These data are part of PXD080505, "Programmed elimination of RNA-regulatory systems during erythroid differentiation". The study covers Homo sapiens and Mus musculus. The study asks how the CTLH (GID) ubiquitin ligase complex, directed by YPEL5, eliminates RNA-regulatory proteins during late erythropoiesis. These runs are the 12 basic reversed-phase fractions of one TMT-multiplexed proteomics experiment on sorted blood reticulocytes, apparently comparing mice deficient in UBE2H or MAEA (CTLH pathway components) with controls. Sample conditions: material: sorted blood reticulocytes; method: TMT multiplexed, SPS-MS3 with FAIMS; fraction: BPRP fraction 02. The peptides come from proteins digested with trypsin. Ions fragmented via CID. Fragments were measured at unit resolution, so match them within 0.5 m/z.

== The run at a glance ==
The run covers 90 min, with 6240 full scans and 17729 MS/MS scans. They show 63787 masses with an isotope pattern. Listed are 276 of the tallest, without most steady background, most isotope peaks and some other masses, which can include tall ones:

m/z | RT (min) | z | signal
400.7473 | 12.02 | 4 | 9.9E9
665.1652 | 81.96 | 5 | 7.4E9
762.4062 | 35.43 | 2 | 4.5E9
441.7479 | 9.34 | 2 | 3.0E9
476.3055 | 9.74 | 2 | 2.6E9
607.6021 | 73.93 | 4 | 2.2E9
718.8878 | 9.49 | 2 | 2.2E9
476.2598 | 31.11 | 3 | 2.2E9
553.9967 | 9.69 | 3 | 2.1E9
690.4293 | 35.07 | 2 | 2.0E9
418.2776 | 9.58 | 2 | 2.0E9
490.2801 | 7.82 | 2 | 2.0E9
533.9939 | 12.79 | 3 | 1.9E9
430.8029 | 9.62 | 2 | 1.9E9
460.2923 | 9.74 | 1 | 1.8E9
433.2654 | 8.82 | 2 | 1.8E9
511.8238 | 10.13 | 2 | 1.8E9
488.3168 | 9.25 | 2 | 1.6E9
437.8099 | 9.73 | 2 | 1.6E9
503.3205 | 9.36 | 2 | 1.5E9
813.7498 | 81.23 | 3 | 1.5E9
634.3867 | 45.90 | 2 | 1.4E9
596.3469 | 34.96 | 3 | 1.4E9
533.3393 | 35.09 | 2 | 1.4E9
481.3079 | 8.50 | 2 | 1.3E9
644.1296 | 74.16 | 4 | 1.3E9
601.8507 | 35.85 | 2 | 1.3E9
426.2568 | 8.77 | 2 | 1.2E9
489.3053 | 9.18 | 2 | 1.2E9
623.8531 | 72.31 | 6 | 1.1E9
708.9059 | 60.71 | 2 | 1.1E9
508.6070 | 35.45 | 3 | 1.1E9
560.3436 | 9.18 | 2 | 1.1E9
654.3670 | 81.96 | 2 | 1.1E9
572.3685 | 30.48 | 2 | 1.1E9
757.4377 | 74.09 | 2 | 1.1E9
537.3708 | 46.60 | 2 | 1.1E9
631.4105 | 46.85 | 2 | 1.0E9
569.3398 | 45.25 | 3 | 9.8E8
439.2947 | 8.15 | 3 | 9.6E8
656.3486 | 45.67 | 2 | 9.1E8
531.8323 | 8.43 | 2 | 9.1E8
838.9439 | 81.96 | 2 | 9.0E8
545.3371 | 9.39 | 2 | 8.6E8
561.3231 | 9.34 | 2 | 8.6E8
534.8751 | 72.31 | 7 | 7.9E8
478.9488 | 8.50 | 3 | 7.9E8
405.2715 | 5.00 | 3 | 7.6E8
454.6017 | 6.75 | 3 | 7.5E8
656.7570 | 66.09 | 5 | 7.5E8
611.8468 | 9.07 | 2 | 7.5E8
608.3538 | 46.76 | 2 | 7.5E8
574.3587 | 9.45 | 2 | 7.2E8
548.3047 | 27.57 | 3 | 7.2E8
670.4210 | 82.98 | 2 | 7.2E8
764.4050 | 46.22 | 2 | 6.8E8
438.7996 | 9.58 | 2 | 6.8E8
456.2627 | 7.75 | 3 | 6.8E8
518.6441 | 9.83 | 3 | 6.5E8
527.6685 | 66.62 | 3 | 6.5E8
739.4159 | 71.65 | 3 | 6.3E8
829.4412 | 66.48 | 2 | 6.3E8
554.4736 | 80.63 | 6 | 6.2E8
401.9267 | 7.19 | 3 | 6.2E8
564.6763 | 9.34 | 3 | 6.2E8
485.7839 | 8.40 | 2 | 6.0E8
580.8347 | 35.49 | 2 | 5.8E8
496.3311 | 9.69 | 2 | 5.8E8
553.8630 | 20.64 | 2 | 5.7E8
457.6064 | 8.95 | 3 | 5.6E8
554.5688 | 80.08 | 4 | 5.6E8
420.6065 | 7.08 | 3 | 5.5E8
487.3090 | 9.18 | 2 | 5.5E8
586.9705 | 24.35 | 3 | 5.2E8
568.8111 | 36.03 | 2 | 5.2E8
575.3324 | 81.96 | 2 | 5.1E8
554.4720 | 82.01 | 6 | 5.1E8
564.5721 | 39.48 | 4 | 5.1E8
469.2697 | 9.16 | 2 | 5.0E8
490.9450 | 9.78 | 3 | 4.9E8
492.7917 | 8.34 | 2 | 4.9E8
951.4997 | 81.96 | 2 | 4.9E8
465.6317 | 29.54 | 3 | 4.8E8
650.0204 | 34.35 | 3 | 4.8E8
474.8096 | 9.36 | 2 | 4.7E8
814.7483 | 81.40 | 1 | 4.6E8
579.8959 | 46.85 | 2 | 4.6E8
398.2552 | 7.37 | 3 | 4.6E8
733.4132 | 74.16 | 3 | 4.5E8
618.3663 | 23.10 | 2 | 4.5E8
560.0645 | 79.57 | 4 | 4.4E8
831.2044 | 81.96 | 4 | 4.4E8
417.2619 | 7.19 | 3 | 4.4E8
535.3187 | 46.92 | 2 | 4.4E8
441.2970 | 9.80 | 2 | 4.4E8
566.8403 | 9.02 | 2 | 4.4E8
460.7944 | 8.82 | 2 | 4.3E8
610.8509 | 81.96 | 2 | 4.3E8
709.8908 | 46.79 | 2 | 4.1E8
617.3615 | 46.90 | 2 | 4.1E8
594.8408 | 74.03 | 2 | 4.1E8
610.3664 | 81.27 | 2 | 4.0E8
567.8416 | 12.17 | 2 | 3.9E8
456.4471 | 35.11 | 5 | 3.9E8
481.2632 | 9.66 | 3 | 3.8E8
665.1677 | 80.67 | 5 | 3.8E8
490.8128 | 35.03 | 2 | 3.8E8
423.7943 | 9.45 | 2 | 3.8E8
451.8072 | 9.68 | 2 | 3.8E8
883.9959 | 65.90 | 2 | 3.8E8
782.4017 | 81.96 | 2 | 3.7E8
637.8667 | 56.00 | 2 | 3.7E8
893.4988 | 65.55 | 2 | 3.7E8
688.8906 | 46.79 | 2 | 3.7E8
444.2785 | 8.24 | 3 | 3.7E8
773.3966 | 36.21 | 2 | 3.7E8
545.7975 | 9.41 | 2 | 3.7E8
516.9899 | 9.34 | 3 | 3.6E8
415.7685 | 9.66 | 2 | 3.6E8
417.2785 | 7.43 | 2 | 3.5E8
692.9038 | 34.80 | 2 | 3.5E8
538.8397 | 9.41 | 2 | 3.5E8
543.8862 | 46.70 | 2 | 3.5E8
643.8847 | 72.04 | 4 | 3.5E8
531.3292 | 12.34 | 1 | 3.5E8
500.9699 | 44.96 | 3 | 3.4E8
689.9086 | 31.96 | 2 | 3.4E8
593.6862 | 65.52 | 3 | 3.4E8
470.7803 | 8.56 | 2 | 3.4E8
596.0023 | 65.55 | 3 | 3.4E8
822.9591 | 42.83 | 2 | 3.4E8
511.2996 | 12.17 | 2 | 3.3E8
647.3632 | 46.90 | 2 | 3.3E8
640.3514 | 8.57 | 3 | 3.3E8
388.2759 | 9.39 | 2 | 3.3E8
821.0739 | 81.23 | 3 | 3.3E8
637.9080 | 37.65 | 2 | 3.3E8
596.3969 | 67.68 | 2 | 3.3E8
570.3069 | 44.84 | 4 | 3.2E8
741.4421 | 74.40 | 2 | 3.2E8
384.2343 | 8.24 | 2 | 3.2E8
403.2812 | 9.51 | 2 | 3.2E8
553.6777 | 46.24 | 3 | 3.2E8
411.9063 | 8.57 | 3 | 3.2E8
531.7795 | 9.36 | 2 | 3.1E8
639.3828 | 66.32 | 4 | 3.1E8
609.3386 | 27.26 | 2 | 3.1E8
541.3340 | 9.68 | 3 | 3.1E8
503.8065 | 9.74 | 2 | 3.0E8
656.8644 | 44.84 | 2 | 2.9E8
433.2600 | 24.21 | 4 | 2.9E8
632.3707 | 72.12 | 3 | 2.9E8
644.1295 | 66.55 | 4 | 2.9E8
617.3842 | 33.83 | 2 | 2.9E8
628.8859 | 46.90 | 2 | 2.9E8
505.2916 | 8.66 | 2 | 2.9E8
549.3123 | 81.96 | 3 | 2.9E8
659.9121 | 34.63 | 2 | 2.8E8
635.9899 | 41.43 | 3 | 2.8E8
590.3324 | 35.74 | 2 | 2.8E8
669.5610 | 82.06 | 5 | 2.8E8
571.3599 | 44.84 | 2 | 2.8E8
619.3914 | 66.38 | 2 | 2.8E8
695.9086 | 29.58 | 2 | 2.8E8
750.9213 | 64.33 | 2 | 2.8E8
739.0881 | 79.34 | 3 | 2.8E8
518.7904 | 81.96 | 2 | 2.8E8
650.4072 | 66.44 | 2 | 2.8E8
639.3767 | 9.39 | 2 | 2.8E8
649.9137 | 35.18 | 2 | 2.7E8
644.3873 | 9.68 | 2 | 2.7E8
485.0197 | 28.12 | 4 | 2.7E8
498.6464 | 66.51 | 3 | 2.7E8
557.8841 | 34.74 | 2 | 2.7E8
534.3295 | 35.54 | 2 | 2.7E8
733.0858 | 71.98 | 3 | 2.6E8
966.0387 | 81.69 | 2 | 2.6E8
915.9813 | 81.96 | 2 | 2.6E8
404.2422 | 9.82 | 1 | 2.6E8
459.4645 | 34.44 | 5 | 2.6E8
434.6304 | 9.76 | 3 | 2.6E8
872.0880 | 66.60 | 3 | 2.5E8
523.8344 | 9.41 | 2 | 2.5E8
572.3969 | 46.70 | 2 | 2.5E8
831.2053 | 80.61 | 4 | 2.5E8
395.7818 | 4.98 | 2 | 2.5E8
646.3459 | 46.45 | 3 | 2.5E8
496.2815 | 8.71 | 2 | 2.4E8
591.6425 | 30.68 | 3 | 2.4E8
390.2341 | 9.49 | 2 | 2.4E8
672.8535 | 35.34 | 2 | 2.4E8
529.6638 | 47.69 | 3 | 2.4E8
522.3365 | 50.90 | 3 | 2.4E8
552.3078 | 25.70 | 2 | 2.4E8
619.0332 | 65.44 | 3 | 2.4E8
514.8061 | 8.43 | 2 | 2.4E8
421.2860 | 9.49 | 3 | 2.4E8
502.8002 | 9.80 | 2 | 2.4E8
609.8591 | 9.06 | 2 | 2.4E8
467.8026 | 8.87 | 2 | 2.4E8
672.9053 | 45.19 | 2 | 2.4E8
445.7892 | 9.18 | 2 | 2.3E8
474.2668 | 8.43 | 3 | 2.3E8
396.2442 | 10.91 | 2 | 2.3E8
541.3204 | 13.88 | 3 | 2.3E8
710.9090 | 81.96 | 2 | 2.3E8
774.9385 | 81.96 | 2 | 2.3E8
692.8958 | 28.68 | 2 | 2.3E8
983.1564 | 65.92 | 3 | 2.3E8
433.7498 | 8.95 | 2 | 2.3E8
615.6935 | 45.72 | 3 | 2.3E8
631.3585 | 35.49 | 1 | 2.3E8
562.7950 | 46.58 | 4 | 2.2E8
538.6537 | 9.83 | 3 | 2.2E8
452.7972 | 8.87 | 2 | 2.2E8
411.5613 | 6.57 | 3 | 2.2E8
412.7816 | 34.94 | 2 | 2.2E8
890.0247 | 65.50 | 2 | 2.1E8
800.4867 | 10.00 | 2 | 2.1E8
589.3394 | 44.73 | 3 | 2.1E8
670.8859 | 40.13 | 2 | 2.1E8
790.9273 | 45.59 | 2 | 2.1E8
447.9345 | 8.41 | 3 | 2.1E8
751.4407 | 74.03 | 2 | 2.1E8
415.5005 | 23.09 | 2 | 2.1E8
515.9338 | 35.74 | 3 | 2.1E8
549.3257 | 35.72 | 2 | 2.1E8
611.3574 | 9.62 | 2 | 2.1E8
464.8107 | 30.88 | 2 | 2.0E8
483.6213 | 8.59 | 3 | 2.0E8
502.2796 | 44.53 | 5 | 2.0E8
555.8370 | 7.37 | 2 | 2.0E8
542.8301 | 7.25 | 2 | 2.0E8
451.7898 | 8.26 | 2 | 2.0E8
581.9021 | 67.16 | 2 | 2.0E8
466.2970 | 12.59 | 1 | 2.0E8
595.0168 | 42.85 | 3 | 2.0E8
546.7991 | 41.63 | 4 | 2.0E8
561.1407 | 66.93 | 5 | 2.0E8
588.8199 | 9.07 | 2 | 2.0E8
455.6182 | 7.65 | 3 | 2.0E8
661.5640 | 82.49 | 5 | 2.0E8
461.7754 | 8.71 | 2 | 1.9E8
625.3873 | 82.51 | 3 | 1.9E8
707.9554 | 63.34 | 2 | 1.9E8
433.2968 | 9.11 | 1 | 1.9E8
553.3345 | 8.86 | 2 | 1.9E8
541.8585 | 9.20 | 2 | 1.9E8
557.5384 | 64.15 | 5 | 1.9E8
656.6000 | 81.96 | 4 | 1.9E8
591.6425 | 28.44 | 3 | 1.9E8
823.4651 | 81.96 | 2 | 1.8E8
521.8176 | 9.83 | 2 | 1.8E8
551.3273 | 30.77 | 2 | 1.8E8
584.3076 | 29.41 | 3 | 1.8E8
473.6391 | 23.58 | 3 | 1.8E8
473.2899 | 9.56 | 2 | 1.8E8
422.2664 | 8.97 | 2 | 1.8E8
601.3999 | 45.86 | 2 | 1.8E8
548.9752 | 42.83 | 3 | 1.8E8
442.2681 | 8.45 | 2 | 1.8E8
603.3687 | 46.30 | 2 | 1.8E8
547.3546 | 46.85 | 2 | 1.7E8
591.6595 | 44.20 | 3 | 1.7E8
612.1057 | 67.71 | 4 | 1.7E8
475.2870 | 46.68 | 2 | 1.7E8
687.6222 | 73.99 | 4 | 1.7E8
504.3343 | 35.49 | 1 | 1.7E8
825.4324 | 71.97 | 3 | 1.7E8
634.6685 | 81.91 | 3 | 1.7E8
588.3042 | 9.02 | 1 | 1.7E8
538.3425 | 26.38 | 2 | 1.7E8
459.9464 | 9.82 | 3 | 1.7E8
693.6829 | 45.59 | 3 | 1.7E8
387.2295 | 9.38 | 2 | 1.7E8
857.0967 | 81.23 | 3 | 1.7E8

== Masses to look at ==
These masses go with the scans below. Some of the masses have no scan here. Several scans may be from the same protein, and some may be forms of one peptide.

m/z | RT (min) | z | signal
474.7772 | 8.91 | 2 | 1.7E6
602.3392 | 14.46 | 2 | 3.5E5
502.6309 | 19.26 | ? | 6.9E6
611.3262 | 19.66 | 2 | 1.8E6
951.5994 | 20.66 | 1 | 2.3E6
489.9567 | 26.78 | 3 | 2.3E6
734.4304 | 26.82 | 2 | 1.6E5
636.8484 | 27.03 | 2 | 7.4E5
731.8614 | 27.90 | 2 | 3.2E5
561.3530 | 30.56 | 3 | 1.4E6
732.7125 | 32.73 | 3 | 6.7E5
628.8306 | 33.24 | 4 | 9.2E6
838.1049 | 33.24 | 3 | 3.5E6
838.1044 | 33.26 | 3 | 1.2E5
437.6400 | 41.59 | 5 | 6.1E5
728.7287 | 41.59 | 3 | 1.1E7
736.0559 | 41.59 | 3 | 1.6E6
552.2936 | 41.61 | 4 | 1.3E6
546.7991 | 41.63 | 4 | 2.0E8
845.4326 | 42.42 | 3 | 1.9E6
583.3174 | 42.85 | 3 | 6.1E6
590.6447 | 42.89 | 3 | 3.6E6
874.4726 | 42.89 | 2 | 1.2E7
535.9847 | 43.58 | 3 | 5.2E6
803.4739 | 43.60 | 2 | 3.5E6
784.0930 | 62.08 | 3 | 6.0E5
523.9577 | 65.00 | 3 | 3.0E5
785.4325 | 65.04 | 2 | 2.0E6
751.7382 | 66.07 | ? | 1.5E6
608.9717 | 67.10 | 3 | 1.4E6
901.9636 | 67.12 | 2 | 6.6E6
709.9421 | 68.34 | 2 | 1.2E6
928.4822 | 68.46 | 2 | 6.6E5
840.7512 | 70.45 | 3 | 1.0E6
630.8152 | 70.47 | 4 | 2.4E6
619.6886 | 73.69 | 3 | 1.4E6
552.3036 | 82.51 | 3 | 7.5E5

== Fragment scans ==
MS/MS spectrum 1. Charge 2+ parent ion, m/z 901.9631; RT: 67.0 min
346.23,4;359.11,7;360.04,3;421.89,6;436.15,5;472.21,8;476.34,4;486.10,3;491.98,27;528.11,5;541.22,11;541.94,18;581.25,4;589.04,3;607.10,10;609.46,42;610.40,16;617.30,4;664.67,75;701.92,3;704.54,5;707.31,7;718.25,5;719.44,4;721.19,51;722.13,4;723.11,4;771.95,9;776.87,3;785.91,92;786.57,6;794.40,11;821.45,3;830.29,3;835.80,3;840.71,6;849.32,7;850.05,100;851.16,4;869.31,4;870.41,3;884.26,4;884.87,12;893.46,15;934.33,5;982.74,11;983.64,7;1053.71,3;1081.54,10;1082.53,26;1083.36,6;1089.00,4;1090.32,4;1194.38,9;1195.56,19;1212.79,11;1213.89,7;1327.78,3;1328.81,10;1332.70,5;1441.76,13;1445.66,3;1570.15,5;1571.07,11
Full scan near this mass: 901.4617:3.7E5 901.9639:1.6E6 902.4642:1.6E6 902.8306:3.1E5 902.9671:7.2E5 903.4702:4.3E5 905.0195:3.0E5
Interpreted peaks: {"476.34": "y4", "821.45": "y7 +VMD", "934.33": "y8 +L", "1194.38": "y10 +PY", "359.11": "b1 +[+229.1629]-E", "472.21": "b2 +I", "609.46": "b3 +H", "869.31": "b5 +PY", "982.74": "b6 +L", "491.98": "b6^2+", "1081.54": "b7 +V", "1212.79": "b8 +M", "607.10": "b8^2+", "1327.78": "b9 +D", "664.67": "b9^2+", "721.19": "b10^2+ +L", "785.91": "b11^2+ +E", "346.23": "y3-17", "581.25": "a3", "1053.71": "a7", "610.40": "b3 isotope", "983.64": "b6 isotope", "1213.89": "b8 isotope"}
Call: [+229.1629]-EIHPYLVMDLEQS 0.99
Source protein: Apoptosis-associated speck-like protein containing a CARD (Pycard, Q9EPB4)

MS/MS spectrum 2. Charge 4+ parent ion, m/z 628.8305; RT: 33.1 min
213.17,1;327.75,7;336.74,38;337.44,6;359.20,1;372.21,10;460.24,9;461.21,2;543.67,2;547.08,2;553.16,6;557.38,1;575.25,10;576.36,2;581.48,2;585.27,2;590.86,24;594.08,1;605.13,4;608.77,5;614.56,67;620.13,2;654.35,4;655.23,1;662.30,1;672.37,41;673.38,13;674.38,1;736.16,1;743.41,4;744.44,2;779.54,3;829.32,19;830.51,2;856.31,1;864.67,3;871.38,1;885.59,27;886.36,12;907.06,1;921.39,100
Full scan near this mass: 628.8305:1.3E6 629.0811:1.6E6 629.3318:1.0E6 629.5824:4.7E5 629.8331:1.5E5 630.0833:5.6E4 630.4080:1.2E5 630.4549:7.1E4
Interpreted peaks: {"460.24": "y4", "575.25": "y5 +D", "672.37": "y6 +P", "336.74": "y6^2+", "743.41": "y7 +A", "372.21": "y7^2+", "864.67": "b6", "779.54": "b13^2+", "829.32": "b14^2+ +V", "885.59": "b15^2+ +I", "921.39": "b16^2+ +A", "654.35": "y6-18", "461.21": "y4 isotope", "576.36": "y5 isotope", "655.23": "y6-18 isotope", "744.44": "y7 isotope"}
Call: [+229.1629]-SGYQQAASEHGLVVIAPDTSPR 0.90
Source protein: S-formylglutathione hydrolase (Esd, Q9R0P3)

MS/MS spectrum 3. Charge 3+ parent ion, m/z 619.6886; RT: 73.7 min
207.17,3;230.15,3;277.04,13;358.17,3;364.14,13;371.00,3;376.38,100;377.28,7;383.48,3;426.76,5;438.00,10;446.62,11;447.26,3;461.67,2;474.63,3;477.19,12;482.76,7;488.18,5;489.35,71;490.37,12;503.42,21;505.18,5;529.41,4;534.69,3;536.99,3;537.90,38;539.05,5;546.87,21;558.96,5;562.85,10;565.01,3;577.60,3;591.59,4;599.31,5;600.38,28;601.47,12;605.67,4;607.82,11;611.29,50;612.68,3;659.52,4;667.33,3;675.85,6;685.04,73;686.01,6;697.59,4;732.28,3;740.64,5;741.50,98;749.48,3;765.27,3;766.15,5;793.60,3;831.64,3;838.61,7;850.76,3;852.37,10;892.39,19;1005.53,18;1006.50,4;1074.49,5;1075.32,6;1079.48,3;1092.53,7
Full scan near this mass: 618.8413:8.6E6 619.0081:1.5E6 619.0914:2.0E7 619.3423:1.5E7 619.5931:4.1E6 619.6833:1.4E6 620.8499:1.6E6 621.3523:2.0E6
Interpreted peaks: {"376.38": "y1 +K[+229.1629]", "489.35": "y2 +I", "852.37": "y5 +SFE", "426.76": "y5^2+", "358.17": "b1 +[+229.1629]-Q", "505.18": "b2 +F", "892.39": "b6", "446.62": "b6^2+", "1005.53": "b7 +L", "503.42": "b7^2+", "1092.53": "b8 +S", "546.87": "b8^2+", "685.04": "b10^2+ +FE", "741.50": "b11^2+ +I", "600.38": "y3-18", "1074.49": "b8-18", "537.90": "b8-18^2+", "675.85": "b10-18^2+", "477.19": "a2", "377.28": "y1 isotope", "490.37": "y2 isotope", "601.47": "y3-18 isotope", "1006.50": "b7 isotope"}
Call: [+229.1629]-QFNSSVLSFEIK[+229.1629] 0.99
Source protein: TRAF-interacting protein with FHA domain-containing protein A (Tifa, Q793I8)

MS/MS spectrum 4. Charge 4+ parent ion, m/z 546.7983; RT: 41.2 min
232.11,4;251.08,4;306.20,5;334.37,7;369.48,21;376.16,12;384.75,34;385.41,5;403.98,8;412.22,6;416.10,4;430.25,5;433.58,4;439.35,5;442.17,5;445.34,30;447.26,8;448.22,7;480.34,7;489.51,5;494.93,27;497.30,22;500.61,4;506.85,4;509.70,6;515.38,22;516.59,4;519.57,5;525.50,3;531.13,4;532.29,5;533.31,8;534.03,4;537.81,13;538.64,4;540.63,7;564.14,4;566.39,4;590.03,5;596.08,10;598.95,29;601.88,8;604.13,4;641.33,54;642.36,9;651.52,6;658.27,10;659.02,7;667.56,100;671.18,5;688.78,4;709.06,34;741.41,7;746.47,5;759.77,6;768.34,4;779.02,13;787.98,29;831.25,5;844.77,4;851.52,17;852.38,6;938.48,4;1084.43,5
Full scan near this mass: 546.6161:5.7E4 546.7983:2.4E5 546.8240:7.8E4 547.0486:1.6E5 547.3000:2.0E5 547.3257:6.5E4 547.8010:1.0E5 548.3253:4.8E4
Interpreted peaks: {"232.11": "y2 +GR", "497.30": "y4 +QH", "384.75": "y7^2+ +TGL", "598.95": "y11^2+", "667.56": "y12^2+ +H", "445.34": "y12^3+", "515.38": "y14^3+ +PI", "430.25": "b2 +[+229.1629]-EA", "641.33": "b4 +PN", "851.52": "b6 +PI", "494.93": "b7^2+ +H", "601.88": "b9^2+ +LT", "651.52": "b10^2+ +V", "709.06": "b11^2+ +D", "787.98": "b13^2+ +TG", "779.02": "b13-18^2+", "642.36": "b4 isotope", "852.38": "b6 isotope"}
Call: [+229.1629]-EAPNPIHLTVDTGLQHGR 0.99
Source protein: Eukaryotic translation initiation factor 3 subunit F (Eif3f, Q9DCH4)

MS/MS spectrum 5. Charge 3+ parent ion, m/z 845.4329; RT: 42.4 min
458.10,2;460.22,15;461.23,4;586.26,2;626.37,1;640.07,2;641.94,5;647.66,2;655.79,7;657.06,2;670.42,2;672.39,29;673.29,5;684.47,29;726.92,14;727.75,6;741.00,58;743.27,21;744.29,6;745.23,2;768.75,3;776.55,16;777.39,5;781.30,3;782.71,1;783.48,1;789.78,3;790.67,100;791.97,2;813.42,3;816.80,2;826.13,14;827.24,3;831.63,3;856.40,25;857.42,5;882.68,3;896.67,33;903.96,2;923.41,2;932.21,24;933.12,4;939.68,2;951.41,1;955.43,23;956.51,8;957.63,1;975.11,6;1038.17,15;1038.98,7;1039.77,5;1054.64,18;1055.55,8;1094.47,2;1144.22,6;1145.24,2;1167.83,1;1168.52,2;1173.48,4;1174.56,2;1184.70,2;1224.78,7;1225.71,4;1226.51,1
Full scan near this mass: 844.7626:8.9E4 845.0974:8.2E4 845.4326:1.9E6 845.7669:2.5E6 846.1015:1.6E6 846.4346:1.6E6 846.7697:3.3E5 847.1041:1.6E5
Interpreted peaks: no assignments
Call: none found

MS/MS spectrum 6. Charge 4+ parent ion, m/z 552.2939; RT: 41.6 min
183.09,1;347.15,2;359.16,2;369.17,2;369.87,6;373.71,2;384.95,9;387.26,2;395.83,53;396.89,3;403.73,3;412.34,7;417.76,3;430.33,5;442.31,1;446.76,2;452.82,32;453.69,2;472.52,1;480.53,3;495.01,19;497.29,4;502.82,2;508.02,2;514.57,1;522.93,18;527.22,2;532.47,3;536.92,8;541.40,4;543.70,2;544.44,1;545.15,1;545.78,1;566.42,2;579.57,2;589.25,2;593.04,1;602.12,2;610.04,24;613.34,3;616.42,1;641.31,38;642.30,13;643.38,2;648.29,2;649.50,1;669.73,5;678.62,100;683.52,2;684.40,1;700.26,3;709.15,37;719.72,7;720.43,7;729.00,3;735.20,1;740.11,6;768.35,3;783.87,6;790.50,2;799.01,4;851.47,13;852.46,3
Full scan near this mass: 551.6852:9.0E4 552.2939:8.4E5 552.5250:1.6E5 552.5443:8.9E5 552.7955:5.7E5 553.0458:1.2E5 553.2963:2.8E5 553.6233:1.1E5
Relative to scan 4, this peptide measures about 21.98 Da heavier. Recurring here: scan 4's b2, b4, b6, b7^2+, y4 and y7^2+. Moved by the same mass, divided by the ion's charge: that scan's b13^2+ to 799.01, y11^2+ to 610.04, y12^2+ to 678.62, y12^3+ to 452.82, y14^3+ to 522.93.
Interpreted peaks: {"369.17": "y3 +HGR", "497.29": "y4 +Q", "768.35": "y7 +TGL", "384.95": "y7^2+", "502.82": "y9^2+ +VD[+21.9819]", "610.04": "y11^2+ +LT", "678.62": "y12^2+ +H", "452.82": "y12^3+", "522.93": "y14^3+ +PI", "430.33": "b2 +[+229.1629]-EA", "527.22": "b3 +P", "641.31": "b4 +N", "851.47": "b6 +PI", "495.01": "b7^2+ +H", "799.01": "b13^2+", "613.34": "a4", "642.30": "b4 isotope", "852.46": "b6 isotope"}
Call: [+229.1629]-EAPNPIHLTVDTGLQHGR plus a sodium ion in place of a proton (+21.982 Da), site not determined 0.90
Source protein: Eukaryotic translation initiation factor 3 subunit F (Eif3f, Q9DCH4)

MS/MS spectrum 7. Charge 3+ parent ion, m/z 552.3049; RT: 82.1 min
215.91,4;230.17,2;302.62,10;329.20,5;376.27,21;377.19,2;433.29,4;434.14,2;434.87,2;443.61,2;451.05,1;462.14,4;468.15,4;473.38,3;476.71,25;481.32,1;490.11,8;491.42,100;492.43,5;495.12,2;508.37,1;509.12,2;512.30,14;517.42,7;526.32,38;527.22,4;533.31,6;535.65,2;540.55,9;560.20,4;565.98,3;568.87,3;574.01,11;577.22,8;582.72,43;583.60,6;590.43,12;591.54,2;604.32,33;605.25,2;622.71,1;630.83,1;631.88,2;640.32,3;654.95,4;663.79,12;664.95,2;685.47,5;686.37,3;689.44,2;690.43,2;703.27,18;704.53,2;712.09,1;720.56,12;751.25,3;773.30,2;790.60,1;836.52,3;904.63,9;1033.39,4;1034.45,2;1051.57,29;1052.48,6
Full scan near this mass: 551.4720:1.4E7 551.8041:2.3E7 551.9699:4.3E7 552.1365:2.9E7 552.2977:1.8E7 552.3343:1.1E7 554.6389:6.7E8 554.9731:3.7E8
Interpreted peaks: {"376.27": "y1 +K[+229.1629]", "491.42": "y2 +D", "604.32": "y3 +L", "302.62": "y3^2+", "433.29": "y5^2+ +NF", "476.71": "y6^2+ +S", "533.31": "y7^2+ +L", "663.79": "y9^2+ +FN", "720.56": "y10^2+ +L", "329.20": "b3 +NTL", "703.27": "b6 +FNL", "904.63": "b8 +SN", "1051.57": "b9 +F", "526.32": "b9^2+", "582.72": "b10^2+ +L", "640.32": "b11^2+ +D", "473.38": "y2-18", "685.47": "b6-18", "517.42": "b9-18^2+", "574.01": "b10-18^2+", "590.43": "b5 or y8^2+", "377.19": "y1 isotope", "492.43": "y2 isotope", "605.25": "y3 isotope", "1052.48": "b9 isotope"}
Call: NTLFNLSNFLDK[+229.1629] 0.99
Source protein: Phosphatidylinositol-binding clathrin assembly protein (Picalm, Q7M6Y3) (or a close relative)

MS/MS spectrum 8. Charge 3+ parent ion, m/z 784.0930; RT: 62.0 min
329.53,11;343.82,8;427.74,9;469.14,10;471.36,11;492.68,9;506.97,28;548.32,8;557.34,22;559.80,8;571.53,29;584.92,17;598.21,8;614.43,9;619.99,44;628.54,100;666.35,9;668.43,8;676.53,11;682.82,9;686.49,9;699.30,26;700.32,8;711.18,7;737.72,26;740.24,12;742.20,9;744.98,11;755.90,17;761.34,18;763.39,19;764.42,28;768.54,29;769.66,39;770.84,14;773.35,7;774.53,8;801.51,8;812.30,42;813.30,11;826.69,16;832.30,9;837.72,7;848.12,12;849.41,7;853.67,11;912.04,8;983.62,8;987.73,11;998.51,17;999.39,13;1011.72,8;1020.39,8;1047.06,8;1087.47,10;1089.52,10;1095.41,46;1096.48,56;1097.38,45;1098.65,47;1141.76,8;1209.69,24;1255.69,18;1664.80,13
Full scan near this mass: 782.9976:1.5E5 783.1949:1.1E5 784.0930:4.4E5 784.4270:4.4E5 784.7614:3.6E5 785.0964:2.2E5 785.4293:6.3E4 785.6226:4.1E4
Interpreted peaks: {"469.14": "y3 +YMR", "598.21": "y4 +E", "699.30": "y5 +T", "812.30": "y6 +L", "998.51": "y7 +W", "1095.41": "y8 +P", "548.32": "y8^2+", "1209.69": "y9 +N", "1664.80": "y14", "1011.72": "y15^2+ +K[+229.1629]", "686.49": "b2 +[+229.1629]-VK[+229.1629]", "343.82": "b2^2+", "427.74": "b4^2+ +PA", "471.36": "b5^2+ +S", "506.97": "b6^2+ +A", "1141.76": "b7 +E", "571.53": "b7^2+", "1255.69": "b8 +N", "628.54": "b8^2+", "769.66": "b10^2+ +PW", "826.69": "b11^2+ +L", "837.72": "b4-17", "700.32": "y5 isotope", "813.30": "y6 isotope", "999.39": "y7 isotope"}
Call: [+229.1629]-VK[+229.1629]PASAENPWLTEYMR 0.99
Source protein: Centriole, cilia and spindle-associated protein (Ccsap, Q8QZT2)

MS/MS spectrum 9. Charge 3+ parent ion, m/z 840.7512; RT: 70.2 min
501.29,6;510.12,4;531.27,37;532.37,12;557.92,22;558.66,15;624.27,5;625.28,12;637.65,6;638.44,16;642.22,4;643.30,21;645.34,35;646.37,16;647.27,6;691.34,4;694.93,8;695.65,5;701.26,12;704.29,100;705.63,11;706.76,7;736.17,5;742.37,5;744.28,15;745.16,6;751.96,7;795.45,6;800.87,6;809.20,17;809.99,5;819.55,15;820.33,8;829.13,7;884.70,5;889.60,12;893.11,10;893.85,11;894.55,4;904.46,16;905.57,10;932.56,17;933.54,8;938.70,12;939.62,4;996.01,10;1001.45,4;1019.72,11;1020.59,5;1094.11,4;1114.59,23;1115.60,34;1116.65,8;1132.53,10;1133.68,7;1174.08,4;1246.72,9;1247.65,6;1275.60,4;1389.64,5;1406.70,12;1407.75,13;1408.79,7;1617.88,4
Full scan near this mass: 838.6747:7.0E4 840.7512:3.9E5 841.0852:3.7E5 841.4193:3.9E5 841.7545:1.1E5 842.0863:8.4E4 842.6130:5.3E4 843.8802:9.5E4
Interpreted peaks: {"531.27": "y4", "645.34": "y5 +N", "744.28": "y6 +V", "904.46": "y7 +C[+57.0215]", "1114.59": "y9 +PL", "557.92": "y9^2+", "691.34": "b4", "819.55": "b5 +Q", "932.56": "b6 +L", "1132.53": "b8 +SL", "1246.72": "b9 +N", "1406.70": "b10 +C[+57.0215]", "704.29": "b10^2+", "809.20": "b12^2+ +PL", "938.70": "b14^2+ +C[+57.0215]V", "1115.60": "b8-17", "532.37": "y4 isotope", "646.37": "y5 isotope", "745.16": "y6 isotope", "905.57": "y7 isotope", "933.54": "b6 isotope", "1116.65": "b8-17 isotope", "1133.68": "b8 isotope", "1247.65": "b9 isotope", "1407.75": "b10 isotope"}
Call: [+229.1629]-LC[+57.0215]STQLSLNC[+57.0215]PLC[+57.0215]VNPVC[+57.0215]R 0.99
Source protein: Ferrochelatase, mitochondrial (Fech, P22315)

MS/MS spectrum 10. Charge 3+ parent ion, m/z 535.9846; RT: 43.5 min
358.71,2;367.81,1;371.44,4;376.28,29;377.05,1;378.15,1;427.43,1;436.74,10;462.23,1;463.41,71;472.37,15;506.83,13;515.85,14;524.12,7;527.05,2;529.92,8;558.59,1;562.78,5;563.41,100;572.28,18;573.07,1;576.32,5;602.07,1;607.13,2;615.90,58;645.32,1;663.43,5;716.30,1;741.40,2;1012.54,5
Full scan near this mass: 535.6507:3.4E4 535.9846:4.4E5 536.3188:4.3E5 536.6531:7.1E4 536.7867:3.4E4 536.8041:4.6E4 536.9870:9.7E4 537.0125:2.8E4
Interpreted peaks: {"376.28": "y1 +K[+229.1629]", "463.41": "y2 +S", "576.32": "y3 +I", "663.43": "y4 +S", "741.40": "b6", "371.44": "b6^2+", "436.74": "b7^2+ +M", "472.37": "b8^2+ +A", "515.85": "b9^2+ +S", "572.28": "b10^2+ +I", "615.90": "b11^2+ +S", "1012.54": "b9-18", "506.83": "b9-18^2+", "563.41": "b10-18^2+", "529.92": "precursor-18^3+"}
Call: [+229.1629]-AQGAIAMASISK[+229.1629] 0.99
Source protein: Proteasome adapter and scaffold protein ECM29 (Ecpas, Q6PDI5)

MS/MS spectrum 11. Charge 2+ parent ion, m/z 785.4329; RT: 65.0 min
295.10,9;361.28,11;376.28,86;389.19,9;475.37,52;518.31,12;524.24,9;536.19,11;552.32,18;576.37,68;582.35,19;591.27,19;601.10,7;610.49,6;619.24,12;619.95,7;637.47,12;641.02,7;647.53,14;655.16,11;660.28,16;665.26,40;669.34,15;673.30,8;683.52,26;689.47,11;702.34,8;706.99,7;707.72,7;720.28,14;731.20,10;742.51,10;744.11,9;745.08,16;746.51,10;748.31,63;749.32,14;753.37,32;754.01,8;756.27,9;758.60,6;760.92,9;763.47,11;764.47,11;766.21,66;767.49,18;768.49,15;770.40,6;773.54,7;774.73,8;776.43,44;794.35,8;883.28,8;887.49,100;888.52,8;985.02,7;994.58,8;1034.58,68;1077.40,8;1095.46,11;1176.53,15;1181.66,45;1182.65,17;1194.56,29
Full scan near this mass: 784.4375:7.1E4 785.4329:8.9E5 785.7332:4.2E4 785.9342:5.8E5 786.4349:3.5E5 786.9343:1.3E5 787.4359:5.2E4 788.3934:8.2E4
Interpreted peaks: {"376.28": "y1 +K[+229.1629]", "475.37": "y2 +V", "576.37": "y3 +T", "689.47": "y4 +L", "887.49": "y6 +TP", "1034.58": "y7 +F", "1181.66": "y8 +M[+15.9949]", "591.27": "y8^2+", "641.02": "y9^2+ +V", "669.34": "y10^2+ +G", "389.19": "b4", "536.19": "b5 +M[+15.9949]", "994.58": "b9", "1095.46": "b10 +T", "1194.56": "b11 +V", "665.26": "b6-18", "766.21": "b7-18", "1077.40": "b10-18", "1176.53": "b11-18", "518.31": "b5-18 or y7^2+", "776.43": "precursor-18^2+", "888.52": "y6 isotope", "1182.65": "y8 isotope"}
Call: TMGVM[+15.9949]FTPLTVK[+229.1629] 0.99
Source protein: Eukaryotic translation initiation factor 3 subunit F (Eif3f, Q9DCH4)

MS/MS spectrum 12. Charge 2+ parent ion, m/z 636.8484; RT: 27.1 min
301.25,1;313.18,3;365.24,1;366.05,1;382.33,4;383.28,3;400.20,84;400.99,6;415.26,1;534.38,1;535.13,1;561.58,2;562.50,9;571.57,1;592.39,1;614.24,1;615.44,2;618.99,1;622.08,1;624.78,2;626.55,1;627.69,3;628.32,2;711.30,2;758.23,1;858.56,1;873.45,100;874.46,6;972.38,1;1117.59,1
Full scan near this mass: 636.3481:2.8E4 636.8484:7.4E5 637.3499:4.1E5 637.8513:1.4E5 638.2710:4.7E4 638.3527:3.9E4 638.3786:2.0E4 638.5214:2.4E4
Interpreted peaks: {"400.20": "y3 +PQR", "711.30": "y6 +PVD", "562.50": "b3 +[+229.1629]-ANF", "873.45": "b6 +PVD", "382.33": "y3-18", "627.69": "precursor-18^2+", "874.46": "b6 isotope"}
Call: [+229.1629]-ANFPVDPQR 0.99
Source protein: S-formylglutathione hydrolase (Esd, Q9R0P3)

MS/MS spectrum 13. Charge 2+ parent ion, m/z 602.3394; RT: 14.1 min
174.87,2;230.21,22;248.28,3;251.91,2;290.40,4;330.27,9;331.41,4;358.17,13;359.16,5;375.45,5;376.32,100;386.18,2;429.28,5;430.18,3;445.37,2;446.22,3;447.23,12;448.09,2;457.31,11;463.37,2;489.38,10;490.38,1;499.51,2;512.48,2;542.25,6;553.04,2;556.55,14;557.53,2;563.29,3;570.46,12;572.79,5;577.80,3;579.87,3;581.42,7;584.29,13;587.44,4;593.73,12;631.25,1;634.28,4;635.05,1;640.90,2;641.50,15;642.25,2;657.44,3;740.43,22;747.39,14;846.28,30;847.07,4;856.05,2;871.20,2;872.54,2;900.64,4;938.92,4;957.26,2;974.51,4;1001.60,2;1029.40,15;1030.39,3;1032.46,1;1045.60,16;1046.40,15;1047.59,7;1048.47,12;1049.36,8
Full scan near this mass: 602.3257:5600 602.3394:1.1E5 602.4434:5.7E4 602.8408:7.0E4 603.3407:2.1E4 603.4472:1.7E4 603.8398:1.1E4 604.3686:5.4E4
Interpreted peaks: {"563.29": "y4", "634.28": "y5 +A", "747.39": "y6 +I", "846.28": "y7 +V", "358.17": "b1 +[+229.1629]-Q", "457.31": "b2 +V", "570.46": "b3 +I", "641.50": "b4 +A", "740.43": "b5 +V", "900.64": "b6 +C[+57.0215]", "1029.40": "b7 +E", "446.22": "y3-18", "447.23": "y3-17", "330.27": "a1", "429.28": "a2", "542.25": "a3", "872.54": "a6", "448.09": "y3-17 isotope", "1030.39": "b7 isotope"}
Call: [+229.1629]-QVIAVC[+57.0215]ER 0.99
Source protein: Vacuolar protein sorting-associated protein 11 homolog (Vps11, Q91W86)

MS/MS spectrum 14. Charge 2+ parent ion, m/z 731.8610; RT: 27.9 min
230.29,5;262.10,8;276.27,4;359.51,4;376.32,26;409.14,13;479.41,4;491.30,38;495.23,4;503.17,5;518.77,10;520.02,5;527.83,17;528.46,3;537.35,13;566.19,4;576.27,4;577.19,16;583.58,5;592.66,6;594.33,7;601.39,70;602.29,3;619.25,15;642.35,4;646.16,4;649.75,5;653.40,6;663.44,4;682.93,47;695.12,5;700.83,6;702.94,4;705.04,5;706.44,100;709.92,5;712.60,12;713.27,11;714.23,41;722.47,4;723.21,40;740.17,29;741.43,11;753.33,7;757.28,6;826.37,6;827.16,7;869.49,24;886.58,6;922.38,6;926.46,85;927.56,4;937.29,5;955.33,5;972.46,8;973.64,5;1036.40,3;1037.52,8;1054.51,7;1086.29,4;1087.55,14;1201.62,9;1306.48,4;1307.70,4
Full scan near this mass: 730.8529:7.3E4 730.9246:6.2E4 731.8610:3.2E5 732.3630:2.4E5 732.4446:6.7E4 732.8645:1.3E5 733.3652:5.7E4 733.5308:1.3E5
Interpreted peaks: {"376.32": "y1 +K[+229.1629]", "491.30": "y2 +D", "619.25": "y3 +Q", "706.44": "y4 +S", "869.49": "y5 +Y", "926.46": "y6 +G", "1054.51": "y7 +Q", "527.83": "y7^2+", "1201.62": "y8 +F", "262.10": "b2 +FN", "409.14": "b3 +F", "537.35": "b4 +Q", "594.33": "b5 +G", "757.28": "b6 +Y", "972.46": "b8 +SQ", "1087.55": "b9 +D", "1037.52": "y7-17", "518.77": "y7-18^2+", "576.27": "b5-18", "577.19": "b5-17", "826.37": "b7-18", "955.33": "b8-17", "601.39": "y8^2+ or y3-18", "723.21": "precursor-18^2+", "927.56": "y6 isotope", "973.64": "b8 isotope"}
Call: FNFQGYSQDK[+229.1629] 0.99
Source protein: E3 ubiquitin-protein ligase UBR1 (Ubr1, O70481)

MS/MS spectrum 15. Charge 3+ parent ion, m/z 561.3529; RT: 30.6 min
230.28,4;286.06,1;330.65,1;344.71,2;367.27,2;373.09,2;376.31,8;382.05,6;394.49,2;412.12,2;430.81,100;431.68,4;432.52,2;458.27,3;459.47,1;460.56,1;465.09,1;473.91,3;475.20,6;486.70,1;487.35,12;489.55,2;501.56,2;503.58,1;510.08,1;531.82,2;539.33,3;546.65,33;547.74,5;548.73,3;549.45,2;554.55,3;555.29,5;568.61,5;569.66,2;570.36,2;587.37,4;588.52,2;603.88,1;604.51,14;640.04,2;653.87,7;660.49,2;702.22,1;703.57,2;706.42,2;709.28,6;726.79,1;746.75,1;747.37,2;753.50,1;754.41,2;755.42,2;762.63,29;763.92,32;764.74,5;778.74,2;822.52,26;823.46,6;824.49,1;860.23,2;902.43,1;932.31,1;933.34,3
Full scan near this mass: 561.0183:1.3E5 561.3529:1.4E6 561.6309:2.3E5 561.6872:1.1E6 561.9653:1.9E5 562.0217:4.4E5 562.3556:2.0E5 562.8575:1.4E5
Interpreted peaks: {"376.31": "y1 +K[+229.1629]", "475.20": "y2 +V", "546.65": "y3 +A", "709.28": "y4 +Y", "822.52": "y5 +L", "587.37": "b1 +[+229.1629]-K[+229.1629]", "430.81": "b4^2+ +TGD", "487.35": "b5^2+ +L", "604.51": "b7^2+ +YA", "653.87": "b8^2+ +V", "458.27": "y2-17", "660.49": "a2", "547.74": "y3 isotope", "823.46": "y5 isotope"}
Call: [+229.1629]-K[+229.1629]TGDLYAVK[+229.1629] 0.99
Source protein: Serine/threonine-protein kinase TBK1 (Tbk1, Q9WUN2)

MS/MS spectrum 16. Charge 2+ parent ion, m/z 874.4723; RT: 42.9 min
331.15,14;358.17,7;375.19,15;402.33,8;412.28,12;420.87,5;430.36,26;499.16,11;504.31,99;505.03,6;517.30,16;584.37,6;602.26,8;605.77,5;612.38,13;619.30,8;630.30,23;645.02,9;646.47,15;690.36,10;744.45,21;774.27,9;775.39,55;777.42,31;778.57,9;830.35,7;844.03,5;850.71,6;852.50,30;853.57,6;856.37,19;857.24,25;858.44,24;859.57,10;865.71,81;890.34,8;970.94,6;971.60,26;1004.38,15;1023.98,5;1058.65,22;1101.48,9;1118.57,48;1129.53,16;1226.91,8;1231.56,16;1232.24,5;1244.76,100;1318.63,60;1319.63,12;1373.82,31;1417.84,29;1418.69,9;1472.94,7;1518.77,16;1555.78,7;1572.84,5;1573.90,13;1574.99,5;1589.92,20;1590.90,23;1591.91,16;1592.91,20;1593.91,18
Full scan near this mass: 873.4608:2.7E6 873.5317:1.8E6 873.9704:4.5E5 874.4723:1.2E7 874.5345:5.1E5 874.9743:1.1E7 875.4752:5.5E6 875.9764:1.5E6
Interpreted peaks: {"375.19": "y3 +VTR", "504.31": "y4 +E", "619.30": "y5 +D", "690.36": "y6 +A", "777.42": "y7 +S", "890.34": "y8 +L", "1004.38": "y9 +N", "1118.57": "y10 +N", "1231.56": "y11 +L", "1318.63": "y12 +S", "1417.84": "y13 +V", "331.15": "b1 +[+229.1629]-T", "430.36": "b2 +V", "517.30": "b3 +S", "630.30": "b4 +L", "744.45": "b5 +N", "971.60": "b7 +NL", "1058.65": "b8 +S", "1129.53": "b9 +A", "1244.76": "b10 +D", "1373.82": "b11 +E", "1472.94": "b12 +V", "1573.90": "b13 +T", "358.17": "y3-17", "412.28": "b2-18", "499.16": "b3-18", "612.38": "b4-18", "1226.91": "b10-18", "1555.78": "b13-18", "402.33": "a2", "830.35": "a6", "602.26": "y5-17 or a4", "865.71": "precursor-18^2+", "778.57": "y7 isotope", "1319.63": "y12 isotope", "1418.69": "y13 isotope", "1574.99": "b13 isotope"}
Call: [+229.1629]-TVSLNNLSADEVTR 0.99
Source protein: NADH dehydrogenase [ubiquinone] 1 alpha subcomplex subunit 2 (Ndufa2, Q9CQ75)

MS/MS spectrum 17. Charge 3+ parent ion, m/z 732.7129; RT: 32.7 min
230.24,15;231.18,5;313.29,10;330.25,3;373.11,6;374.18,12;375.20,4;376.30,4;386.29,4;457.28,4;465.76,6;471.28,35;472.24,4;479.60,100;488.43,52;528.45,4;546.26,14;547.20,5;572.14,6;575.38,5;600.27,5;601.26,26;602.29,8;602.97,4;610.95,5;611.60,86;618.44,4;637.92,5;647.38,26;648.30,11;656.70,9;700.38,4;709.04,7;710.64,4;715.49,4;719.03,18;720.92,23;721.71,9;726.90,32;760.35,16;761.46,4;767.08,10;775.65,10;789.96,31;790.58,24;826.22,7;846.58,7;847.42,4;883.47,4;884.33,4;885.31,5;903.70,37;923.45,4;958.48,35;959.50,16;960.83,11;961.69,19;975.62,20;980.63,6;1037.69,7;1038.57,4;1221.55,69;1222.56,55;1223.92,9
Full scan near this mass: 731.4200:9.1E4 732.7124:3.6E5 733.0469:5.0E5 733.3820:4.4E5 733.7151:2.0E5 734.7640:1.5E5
Interpreted peaks: {"374.18": "y3 +QAR", "546.26": "y5 +GD", "647.38": "y6 +T", "760.35": "y7 +I", "923.45": "y8 +Y", "1221.55": "y12", "611.60": "y12^2+", "789.96": "y13^2+ +K[+229.1629]", "846.58": "y14^2+ +L", "903.70": "y15^2+ +N", "960.83": "y16^2+ +D", "975.62": "b6", "488.43": "b6^2+", "719.03": "b11^2+", "775.65": "b12^2+ +I", "373.11": "b3-18", "601.26": "b5-17", "958.48": "b6-17", "726.90": "precursor-18^3+", "375.20": "y3 isotope", "547.20": "y5 isotope", "602.29": "b5-17 isotope", "648.30": "y6 isotope", "761.46": "y7 isotope", "959.50": "b6-17 isotope", "1222.56": "y12 isotope"}
Call: QFDNLK[+229.1629]PSGGYITGDQAR 0.99
Source protein: Intersectin-2 (Itsn2, Q9Z0R6)

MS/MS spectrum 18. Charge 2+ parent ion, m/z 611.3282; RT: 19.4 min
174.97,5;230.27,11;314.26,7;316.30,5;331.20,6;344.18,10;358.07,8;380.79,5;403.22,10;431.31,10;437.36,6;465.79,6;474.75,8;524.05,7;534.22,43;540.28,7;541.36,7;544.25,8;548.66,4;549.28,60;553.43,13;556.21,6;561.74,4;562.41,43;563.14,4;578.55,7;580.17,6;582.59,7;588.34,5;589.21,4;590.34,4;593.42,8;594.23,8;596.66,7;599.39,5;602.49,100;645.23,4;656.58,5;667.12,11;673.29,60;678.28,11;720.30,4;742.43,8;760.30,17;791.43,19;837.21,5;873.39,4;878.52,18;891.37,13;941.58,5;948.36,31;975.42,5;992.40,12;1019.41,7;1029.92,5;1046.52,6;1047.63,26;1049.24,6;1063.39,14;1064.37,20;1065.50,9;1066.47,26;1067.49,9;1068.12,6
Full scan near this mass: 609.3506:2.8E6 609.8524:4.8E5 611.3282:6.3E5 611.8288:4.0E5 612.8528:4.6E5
Interpreted peaks: {"174.97": "y1 +R", "331.20": "y3 +GV", "549.28": "y5 +SM", "678.28": "y6 +E", "791.43": "y7 +L", "878.52": "y8 +S", "344.18": "b1 +[+229.1629]-N", "431.31": "b2 +S", "544.25": "b3 +L", "673.29": "b4 +E", "760.30": "b5 +S", "891.37": "b6 +M", "948.36": "b7 +G", "1047.63": "b8 +V", "314.26": "y3-17", "742.43": "b5-18", "873.39": "b6-18", "316.30": "a1", "403.22": "a2", "602.49": "precursor-18^2+"}
Call: [+229.1629]-NSLESMGVR 0.99
Source protein: Proteasome adapter and scaffold protein ECM29 (Ecpas, Q6PDI5)

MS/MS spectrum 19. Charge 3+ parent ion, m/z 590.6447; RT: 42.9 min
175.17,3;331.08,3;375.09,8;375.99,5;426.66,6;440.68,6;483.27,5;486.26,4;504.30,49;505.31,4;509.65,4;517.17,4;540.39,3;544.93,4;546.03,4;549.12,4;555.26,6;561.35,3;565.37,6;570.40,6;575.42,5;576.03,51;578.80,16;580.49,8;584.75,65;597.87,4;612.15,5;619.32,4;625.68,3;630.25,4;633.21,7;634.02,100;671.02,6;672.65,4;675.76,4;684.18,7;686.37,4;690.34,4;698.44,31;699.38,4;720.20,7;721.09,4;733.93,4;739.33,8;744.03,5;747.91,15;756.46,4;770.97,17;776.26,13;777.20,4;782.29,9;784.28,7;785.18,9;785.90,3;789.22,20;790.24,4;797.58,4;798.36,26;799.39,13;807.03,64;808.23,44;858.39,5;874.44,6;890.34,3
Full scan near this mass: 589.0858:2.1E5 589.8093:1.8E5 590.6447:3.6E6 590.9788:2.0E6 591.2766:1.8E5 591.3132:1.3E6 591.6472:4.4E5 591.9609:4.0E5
Interpreted peaks: no assignments
Call: none found

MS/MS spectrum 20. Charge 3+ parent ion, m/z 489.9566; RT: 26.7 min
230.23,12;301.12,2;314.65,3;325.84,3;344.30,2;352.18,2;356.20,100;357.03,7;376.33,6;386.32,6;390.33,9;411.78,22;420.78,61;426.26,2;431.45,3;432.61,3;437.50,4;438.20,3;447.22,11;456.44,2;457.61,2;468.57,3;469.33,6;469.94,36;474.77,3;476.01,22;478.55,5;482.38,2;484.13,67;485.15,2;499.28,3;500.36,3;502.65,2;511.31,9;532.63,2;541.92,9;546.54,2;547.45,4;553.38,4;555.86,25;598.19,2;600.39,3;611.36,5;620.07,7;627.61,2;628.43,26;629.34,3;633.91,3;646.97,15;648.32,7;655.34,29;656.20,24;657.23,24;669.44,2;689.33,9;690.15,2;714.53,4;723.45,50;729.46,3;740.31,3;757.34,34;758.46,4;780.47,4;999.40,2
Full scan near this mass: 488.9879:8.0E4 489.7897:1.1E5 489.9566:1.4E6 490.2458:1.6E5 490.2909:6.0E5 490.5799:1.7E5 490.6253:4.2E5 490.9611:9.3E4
Interpreted peaks: {"376.33": "y1 +K[+229.1629]", "447.22": "y2 +A", "598.19": "y3 +E[+21.9819]", "356.20": "y4^2+ +L", "420.78": "y5^2+ +E", "541.92": "y7^2+ +LE", "386.32": "b1 +[+229.1629]-R", "499.28": "b2 +L", "628.43": "b3 +E", "757.34": "b4 +E", "511.31": "b6^2+ +LE[+21.9819]", "411.78": "y5-18^2+", "482.38": "b2-17", "611.36": "b3-17", "600.39": "a3", "484.13": "precursor-18^3+", "629.34": "b3 isotope", "758.46": "b4 isotope"}
Call: [+229.1629]-RLEELEAK[+229.1629] and a sodium ion in place of a proton (+21.982 Da), position not fixed by the fragments 0.90
Source protein: Eukaryotic translation initiation factor 5B (Eif5b, Q05D44)

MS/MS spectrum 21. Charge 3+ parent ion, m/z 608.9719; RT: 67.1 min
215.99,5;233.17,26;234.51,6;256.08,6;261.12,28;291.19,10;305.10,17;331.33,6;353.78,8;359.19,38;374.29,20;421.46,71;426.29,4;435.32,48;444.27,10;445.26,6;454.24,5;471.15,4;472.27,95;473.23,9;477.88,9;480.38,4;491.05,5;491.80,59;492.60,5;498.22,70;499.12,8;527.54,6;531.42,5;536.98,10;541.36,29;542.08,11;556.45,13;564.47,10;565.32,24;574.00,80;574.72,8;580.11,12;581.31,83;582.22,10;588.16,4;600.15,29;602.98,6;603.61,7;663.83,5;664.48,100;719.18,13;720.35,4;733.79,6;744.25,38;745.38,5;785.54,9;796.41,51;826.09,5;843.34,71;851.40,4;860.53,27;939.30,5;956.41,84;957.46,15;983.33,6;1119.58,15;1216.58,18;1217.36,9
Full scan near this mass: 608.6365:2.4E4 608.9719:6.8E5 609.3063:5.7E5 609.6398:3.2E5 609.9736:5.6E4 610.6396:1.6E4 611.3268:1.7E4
Relative to scan 1, this peptide measures about 21.98 Da heavier. The peaks in common include that scan's b1, b2, b6^2+ and b9^2+. Moved by the same mass, divided by the ion's charge: that scan's b11^2+ to 796.41, y4 to 498.22, y7 to 843.34, y8 to 956.41, y10 to 1216.58.
Interpreted peaks: {"498.22": "y4", "744.25": "y6 +MD", "843.34": "y7 +V", "956.41": "y8 +L", "1119.58": "y9 +Y", "1216.58": "y10 +P", "733.79": "y12^2+ +IH", "359.19": "b1 +[+229.1629]-E", "472.27": "b2 +I", "305.10": "b3^2+ +H", "353.78": "b4^2+ +P", "435.32": "b5^2+ +Y", "491.80": "b6^2+ +L", "541.36": "b7^2+ +V", "664.48": "b9^2+ +MD", "796.41": "b11^2+ +LE[+21.9819]", "860.53": "b12^2+ +Q", "215.99": "y2-18", "454.24": "b2-18", "331.33": "a1", "444.27": "a2", "581.31": "a3", "602.98": "precursor-18^3+", "473.23": "b2 isotope", "499.12": "y4 isotope", "745.38": "y6 isotope", "957.46": "y8 isotope"}
Call: [+229.1629]-EIHPYLVMDLEQS + a sodium ion in place of a proton (+21.982 Da) (site open) 0.90
Source protein: Apoptosis-associated speck-like protein containing a CARD (Pycard, Q9EPB4)

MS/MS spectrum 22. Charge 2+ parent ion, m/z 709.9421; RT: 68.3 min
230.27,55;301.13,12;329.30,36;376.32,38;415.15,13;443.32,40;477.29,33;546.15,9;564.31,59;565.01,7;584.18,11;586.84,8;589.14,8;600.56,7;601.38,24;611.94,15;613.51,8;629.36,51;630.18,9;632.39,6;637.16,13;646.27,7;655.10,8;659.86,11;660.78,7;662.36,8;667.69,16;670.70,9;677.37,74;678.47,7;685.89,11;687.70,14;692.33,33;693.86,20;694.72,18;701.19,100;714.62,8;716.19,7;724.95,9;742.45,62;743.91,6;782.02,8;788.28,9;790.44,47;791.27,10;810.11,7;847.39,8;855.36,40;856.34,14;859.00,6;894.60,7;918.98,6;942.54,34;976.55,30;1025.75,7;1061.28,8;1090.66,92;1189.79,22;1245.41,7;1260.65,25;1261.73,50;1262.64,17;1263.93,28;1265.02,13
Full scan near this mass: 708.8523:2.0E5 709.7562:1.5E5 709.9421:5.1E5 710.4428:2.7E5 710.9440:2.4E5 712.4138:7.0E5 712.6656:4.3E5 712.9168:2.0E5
Interpreted peaks: {"376.32": "y1 +K[+229.1629]", "477.29": "y2 +T", "564.31": "y3 +S", "677.37": "y4 +L", "790.44": "y5 +L", "976.55": "y6 +W", "1090.66": "y7 +N", "329.30": "b1 +[+229.1629]-V", "443.32": "b2 +N", "629.36": "b3 +W", "742.45": "b4 +L", "942.54": "b6 +LS", "301.13": "a1", "415.15": "a2", "601.38": "a3", "701.19": "precursor-18^2+", "630.18": "b3 isotope", "678.47": "y4 isotope", "791.27": "y5 isotope"}
Call: [+229.1629]-VNWLLSTK[+229.1629] 0.99
Source protein: WD repeat-containing protein 53 (Wdr53, Q9DB94)

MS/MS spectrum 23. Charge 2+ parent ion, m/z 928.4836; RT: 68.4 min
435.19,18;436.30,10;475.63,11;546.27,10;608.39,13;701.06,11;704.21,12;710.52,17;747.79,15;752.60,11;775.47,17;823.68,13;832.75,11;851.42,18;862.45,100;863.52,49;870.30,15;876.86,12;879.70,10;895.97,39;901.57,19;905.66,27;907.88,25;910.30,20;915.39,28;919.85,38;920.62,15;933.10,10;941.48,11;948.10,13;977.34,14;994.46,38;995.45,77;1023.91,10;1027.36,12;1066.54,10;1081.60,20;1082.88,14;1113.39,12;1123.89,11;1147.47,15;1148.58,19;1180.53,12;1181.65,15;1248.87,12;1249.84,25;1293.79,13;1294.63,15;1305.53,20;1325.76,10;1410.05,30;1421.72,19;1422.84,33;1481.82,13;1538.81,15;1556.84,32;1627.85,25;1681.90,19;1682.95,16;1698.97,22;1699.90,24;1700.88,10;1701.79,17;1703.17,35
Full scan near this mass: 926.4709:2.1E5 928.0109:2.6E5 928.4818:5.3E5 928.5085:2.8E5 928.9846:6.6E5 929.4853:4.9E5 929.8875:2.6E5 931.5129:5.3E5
Interpreted peaks: {"435.19": "y3 +PYR", "775.47": "y6 +VLQ", "862.45": "y7 +S", "977.34": "y8 +D", "1147.47": "y10 +GL", "608.39": "b3 +[+229.1629]-AFC[+57.0215]", "994.46": "b7", "1081.60": "b8 +S", "1180.53": "b9 +V", "1293.79": "b10 +L", "1421.72": "b11 +Q", "1681.90": "b13 +PY", "851.42": "a6", "546.27": "y4-17 or y9^2+", "919.85": "precursor-18^2+", "863.52": "y7 isotope", "1682.95": "b13 isotope"}
Call: [+229.1629]-AFC[+57.0215]TGLDSVLQPYR 0.99
Source protein: Gamma-tubulin complex component 4 (Tubgcp4, Q9D4F8)

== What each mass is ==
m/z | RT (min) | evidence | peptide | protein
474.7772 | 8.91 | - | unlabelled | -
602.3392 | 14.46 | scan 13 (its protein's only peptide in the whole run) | [+229.1629]-QVIAVC[+57.0215]ER | Vps11 (rests on one peptide)
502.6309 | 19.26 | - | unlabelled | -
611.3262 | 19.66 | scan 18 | [+229.1629]-NSLESMGVR | Ecpas
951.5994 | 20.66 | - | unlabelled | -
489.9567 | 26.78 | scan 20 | [+229.1629]-RLEELEAK[+229.1629] with a sodium ion in place of a proton (+21.982 Da) (unlocalised) | Eif5b
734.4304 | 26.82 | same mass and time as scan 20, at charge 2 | [+229.1629]-RLEELEAK[+229.1629] with a sodium ion in place of a proton (+21.982 Da); the site is not settled | Eif5b
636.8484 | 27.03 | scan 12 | [+229.1629]-ANFPVDPQR | Esd
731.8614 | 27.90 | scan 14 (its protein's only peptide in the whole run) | FNFQGYSQDK[+229.1629] | Ubr1 (rests on one peptide)
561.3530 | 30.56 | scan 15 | [+229.1629]-K[+229.1629]TGDLYAVK[+229.1629] | Tbk1
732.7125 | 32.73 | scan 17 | QFDNLK[+229.1629]PSGGYITGDQAR | Itsn2
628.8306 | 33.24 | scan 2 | [+229.1629]-SGYQQAASEHGLVVIAPDTSPR | Esd
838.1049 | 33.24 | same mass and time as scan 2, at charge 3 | [+229.1629]-SGYQQAASEHGLVVIAPDTSPR | Esd
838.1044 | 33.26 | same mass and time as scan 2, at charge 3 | [+229.1629]-SGYQQAASEHGLVVIAPDTSPR | Esd
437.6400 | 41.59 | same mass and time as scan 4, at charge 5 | [+229.1629]-EAPNPIHLTVDTGLQHGR | Eif3f
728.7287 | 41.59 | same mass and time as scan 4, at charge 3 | [+229.1629]-EAPNPIHLTVDTGLQHGR | Eif3f
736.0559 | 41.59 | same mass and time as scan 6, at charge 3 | [+229.1629]-EAPNPIHLTVDTGLQHGR plus a sodium ion in place of a proton (+21.982 Da), site not determined | Eif3f
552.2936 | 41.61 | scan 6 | [+229.1629]-EAPNPIHLTVDTGLQHGR + a sodium ion in place of a proton (+21.982 Da) (site open) | Eif3f
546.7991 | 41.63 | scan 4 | [+229.1629]-EAPNPIHLTVDTGLQHGR | Eif3f
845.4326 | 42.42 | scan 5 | unlabelled | -
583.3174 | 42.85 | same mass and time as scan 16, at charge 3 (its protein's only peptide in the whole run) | [+229.1629]-TVSLNNLSADEVTR | Ndufa2 (rests on one peptide)
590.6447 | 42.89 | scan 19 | unlabelled | -
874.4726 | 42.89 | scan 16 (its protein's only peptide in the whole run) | [+229.1629]-TVSLNNLSADEVTR | Ndufa2 (rests on one peptide)
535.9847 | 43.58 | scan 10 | [+229.1629]-AQGAIAMASISK[+229.1629] | Ecpas
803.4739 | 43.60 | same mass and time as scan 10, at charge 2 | [+229.1629]-AQGAIAMASISK[+229.1629] | Ecpas
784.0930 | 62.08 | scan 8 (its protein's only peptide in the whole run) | [+229.1629]-VK[+229.1629]PASAENPWLTEYMR | Ccsap (rests on one peptide)
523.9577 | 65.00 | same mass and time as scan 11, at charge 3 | TMGVM[+15.9949]FTPLTVK[+229.1629] | Eif3f
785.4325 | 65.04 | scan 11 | TMGVM[+15.9949]FTPLTVK[+229.1629] | Eif3f
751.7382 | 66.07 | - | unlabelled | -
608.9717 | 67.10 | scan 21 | [+229.1629]-EIHPYLVMDLEQS plus a sodium ion in place of a proton (+21.982 Da), site not determined | Pycard
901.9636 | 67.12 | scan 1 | [+229.1629]-EIHPYLVMDLEQS | Pycard
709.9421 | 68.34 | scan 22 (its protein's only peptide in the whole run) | [+229.1629]-VNWLLSTK[+229.1629] | Wdr53 (rests on one peptide)
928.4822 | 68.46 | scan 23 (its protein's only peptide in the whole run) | [+229.1629]-AFC[+57.0215]TGLDSVLQPYR | Tubgcp4 (rests on one peptide)
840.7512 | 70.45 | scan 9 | [+229.1629]-LC[+57.0215]STQLSLNC[+57.0215]PLC[+57.0215]VNPVC[+57.0215]R | Fech
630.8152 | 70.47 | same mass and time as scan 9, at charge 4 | [+229.1629]-LC[+57.0215]STQLSLNC[+57.0215]PLC[+57.0215]VNPVC[+57.0215]R | Fech
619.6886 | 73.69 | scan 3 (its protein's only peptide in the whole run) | [+229.1629]-QFNSSVLSFEIK[+229.1629] | Tifa (rests on one peptide)
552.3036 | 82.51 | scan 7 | NTLFNLSNFLDK[+229.1629] | Picalm (or a close relative)

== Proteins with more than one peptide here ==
- Scans 2 and 12: 2 peptides of S-formylglutathione hydrolase (Esd, Q9R0P3). These scans cover residues 65-86 and 134-142 of its 282 residues.
- Scans 4, 6 and 11: 2 peptides of Eukaryotic translation initiation factor 3 subunit F (Eif3f, Q9DCH4). These scans cover residues 197-214 and 231-242 of its 361 residues.
- Scans 10 and 18: 2 peptides of Proteasome adapter and scaffold protein ECM29 (Ecpas, Q6PDI5). These scans cover residues 1540-1551 and 1660-1668 of its 1840 residues.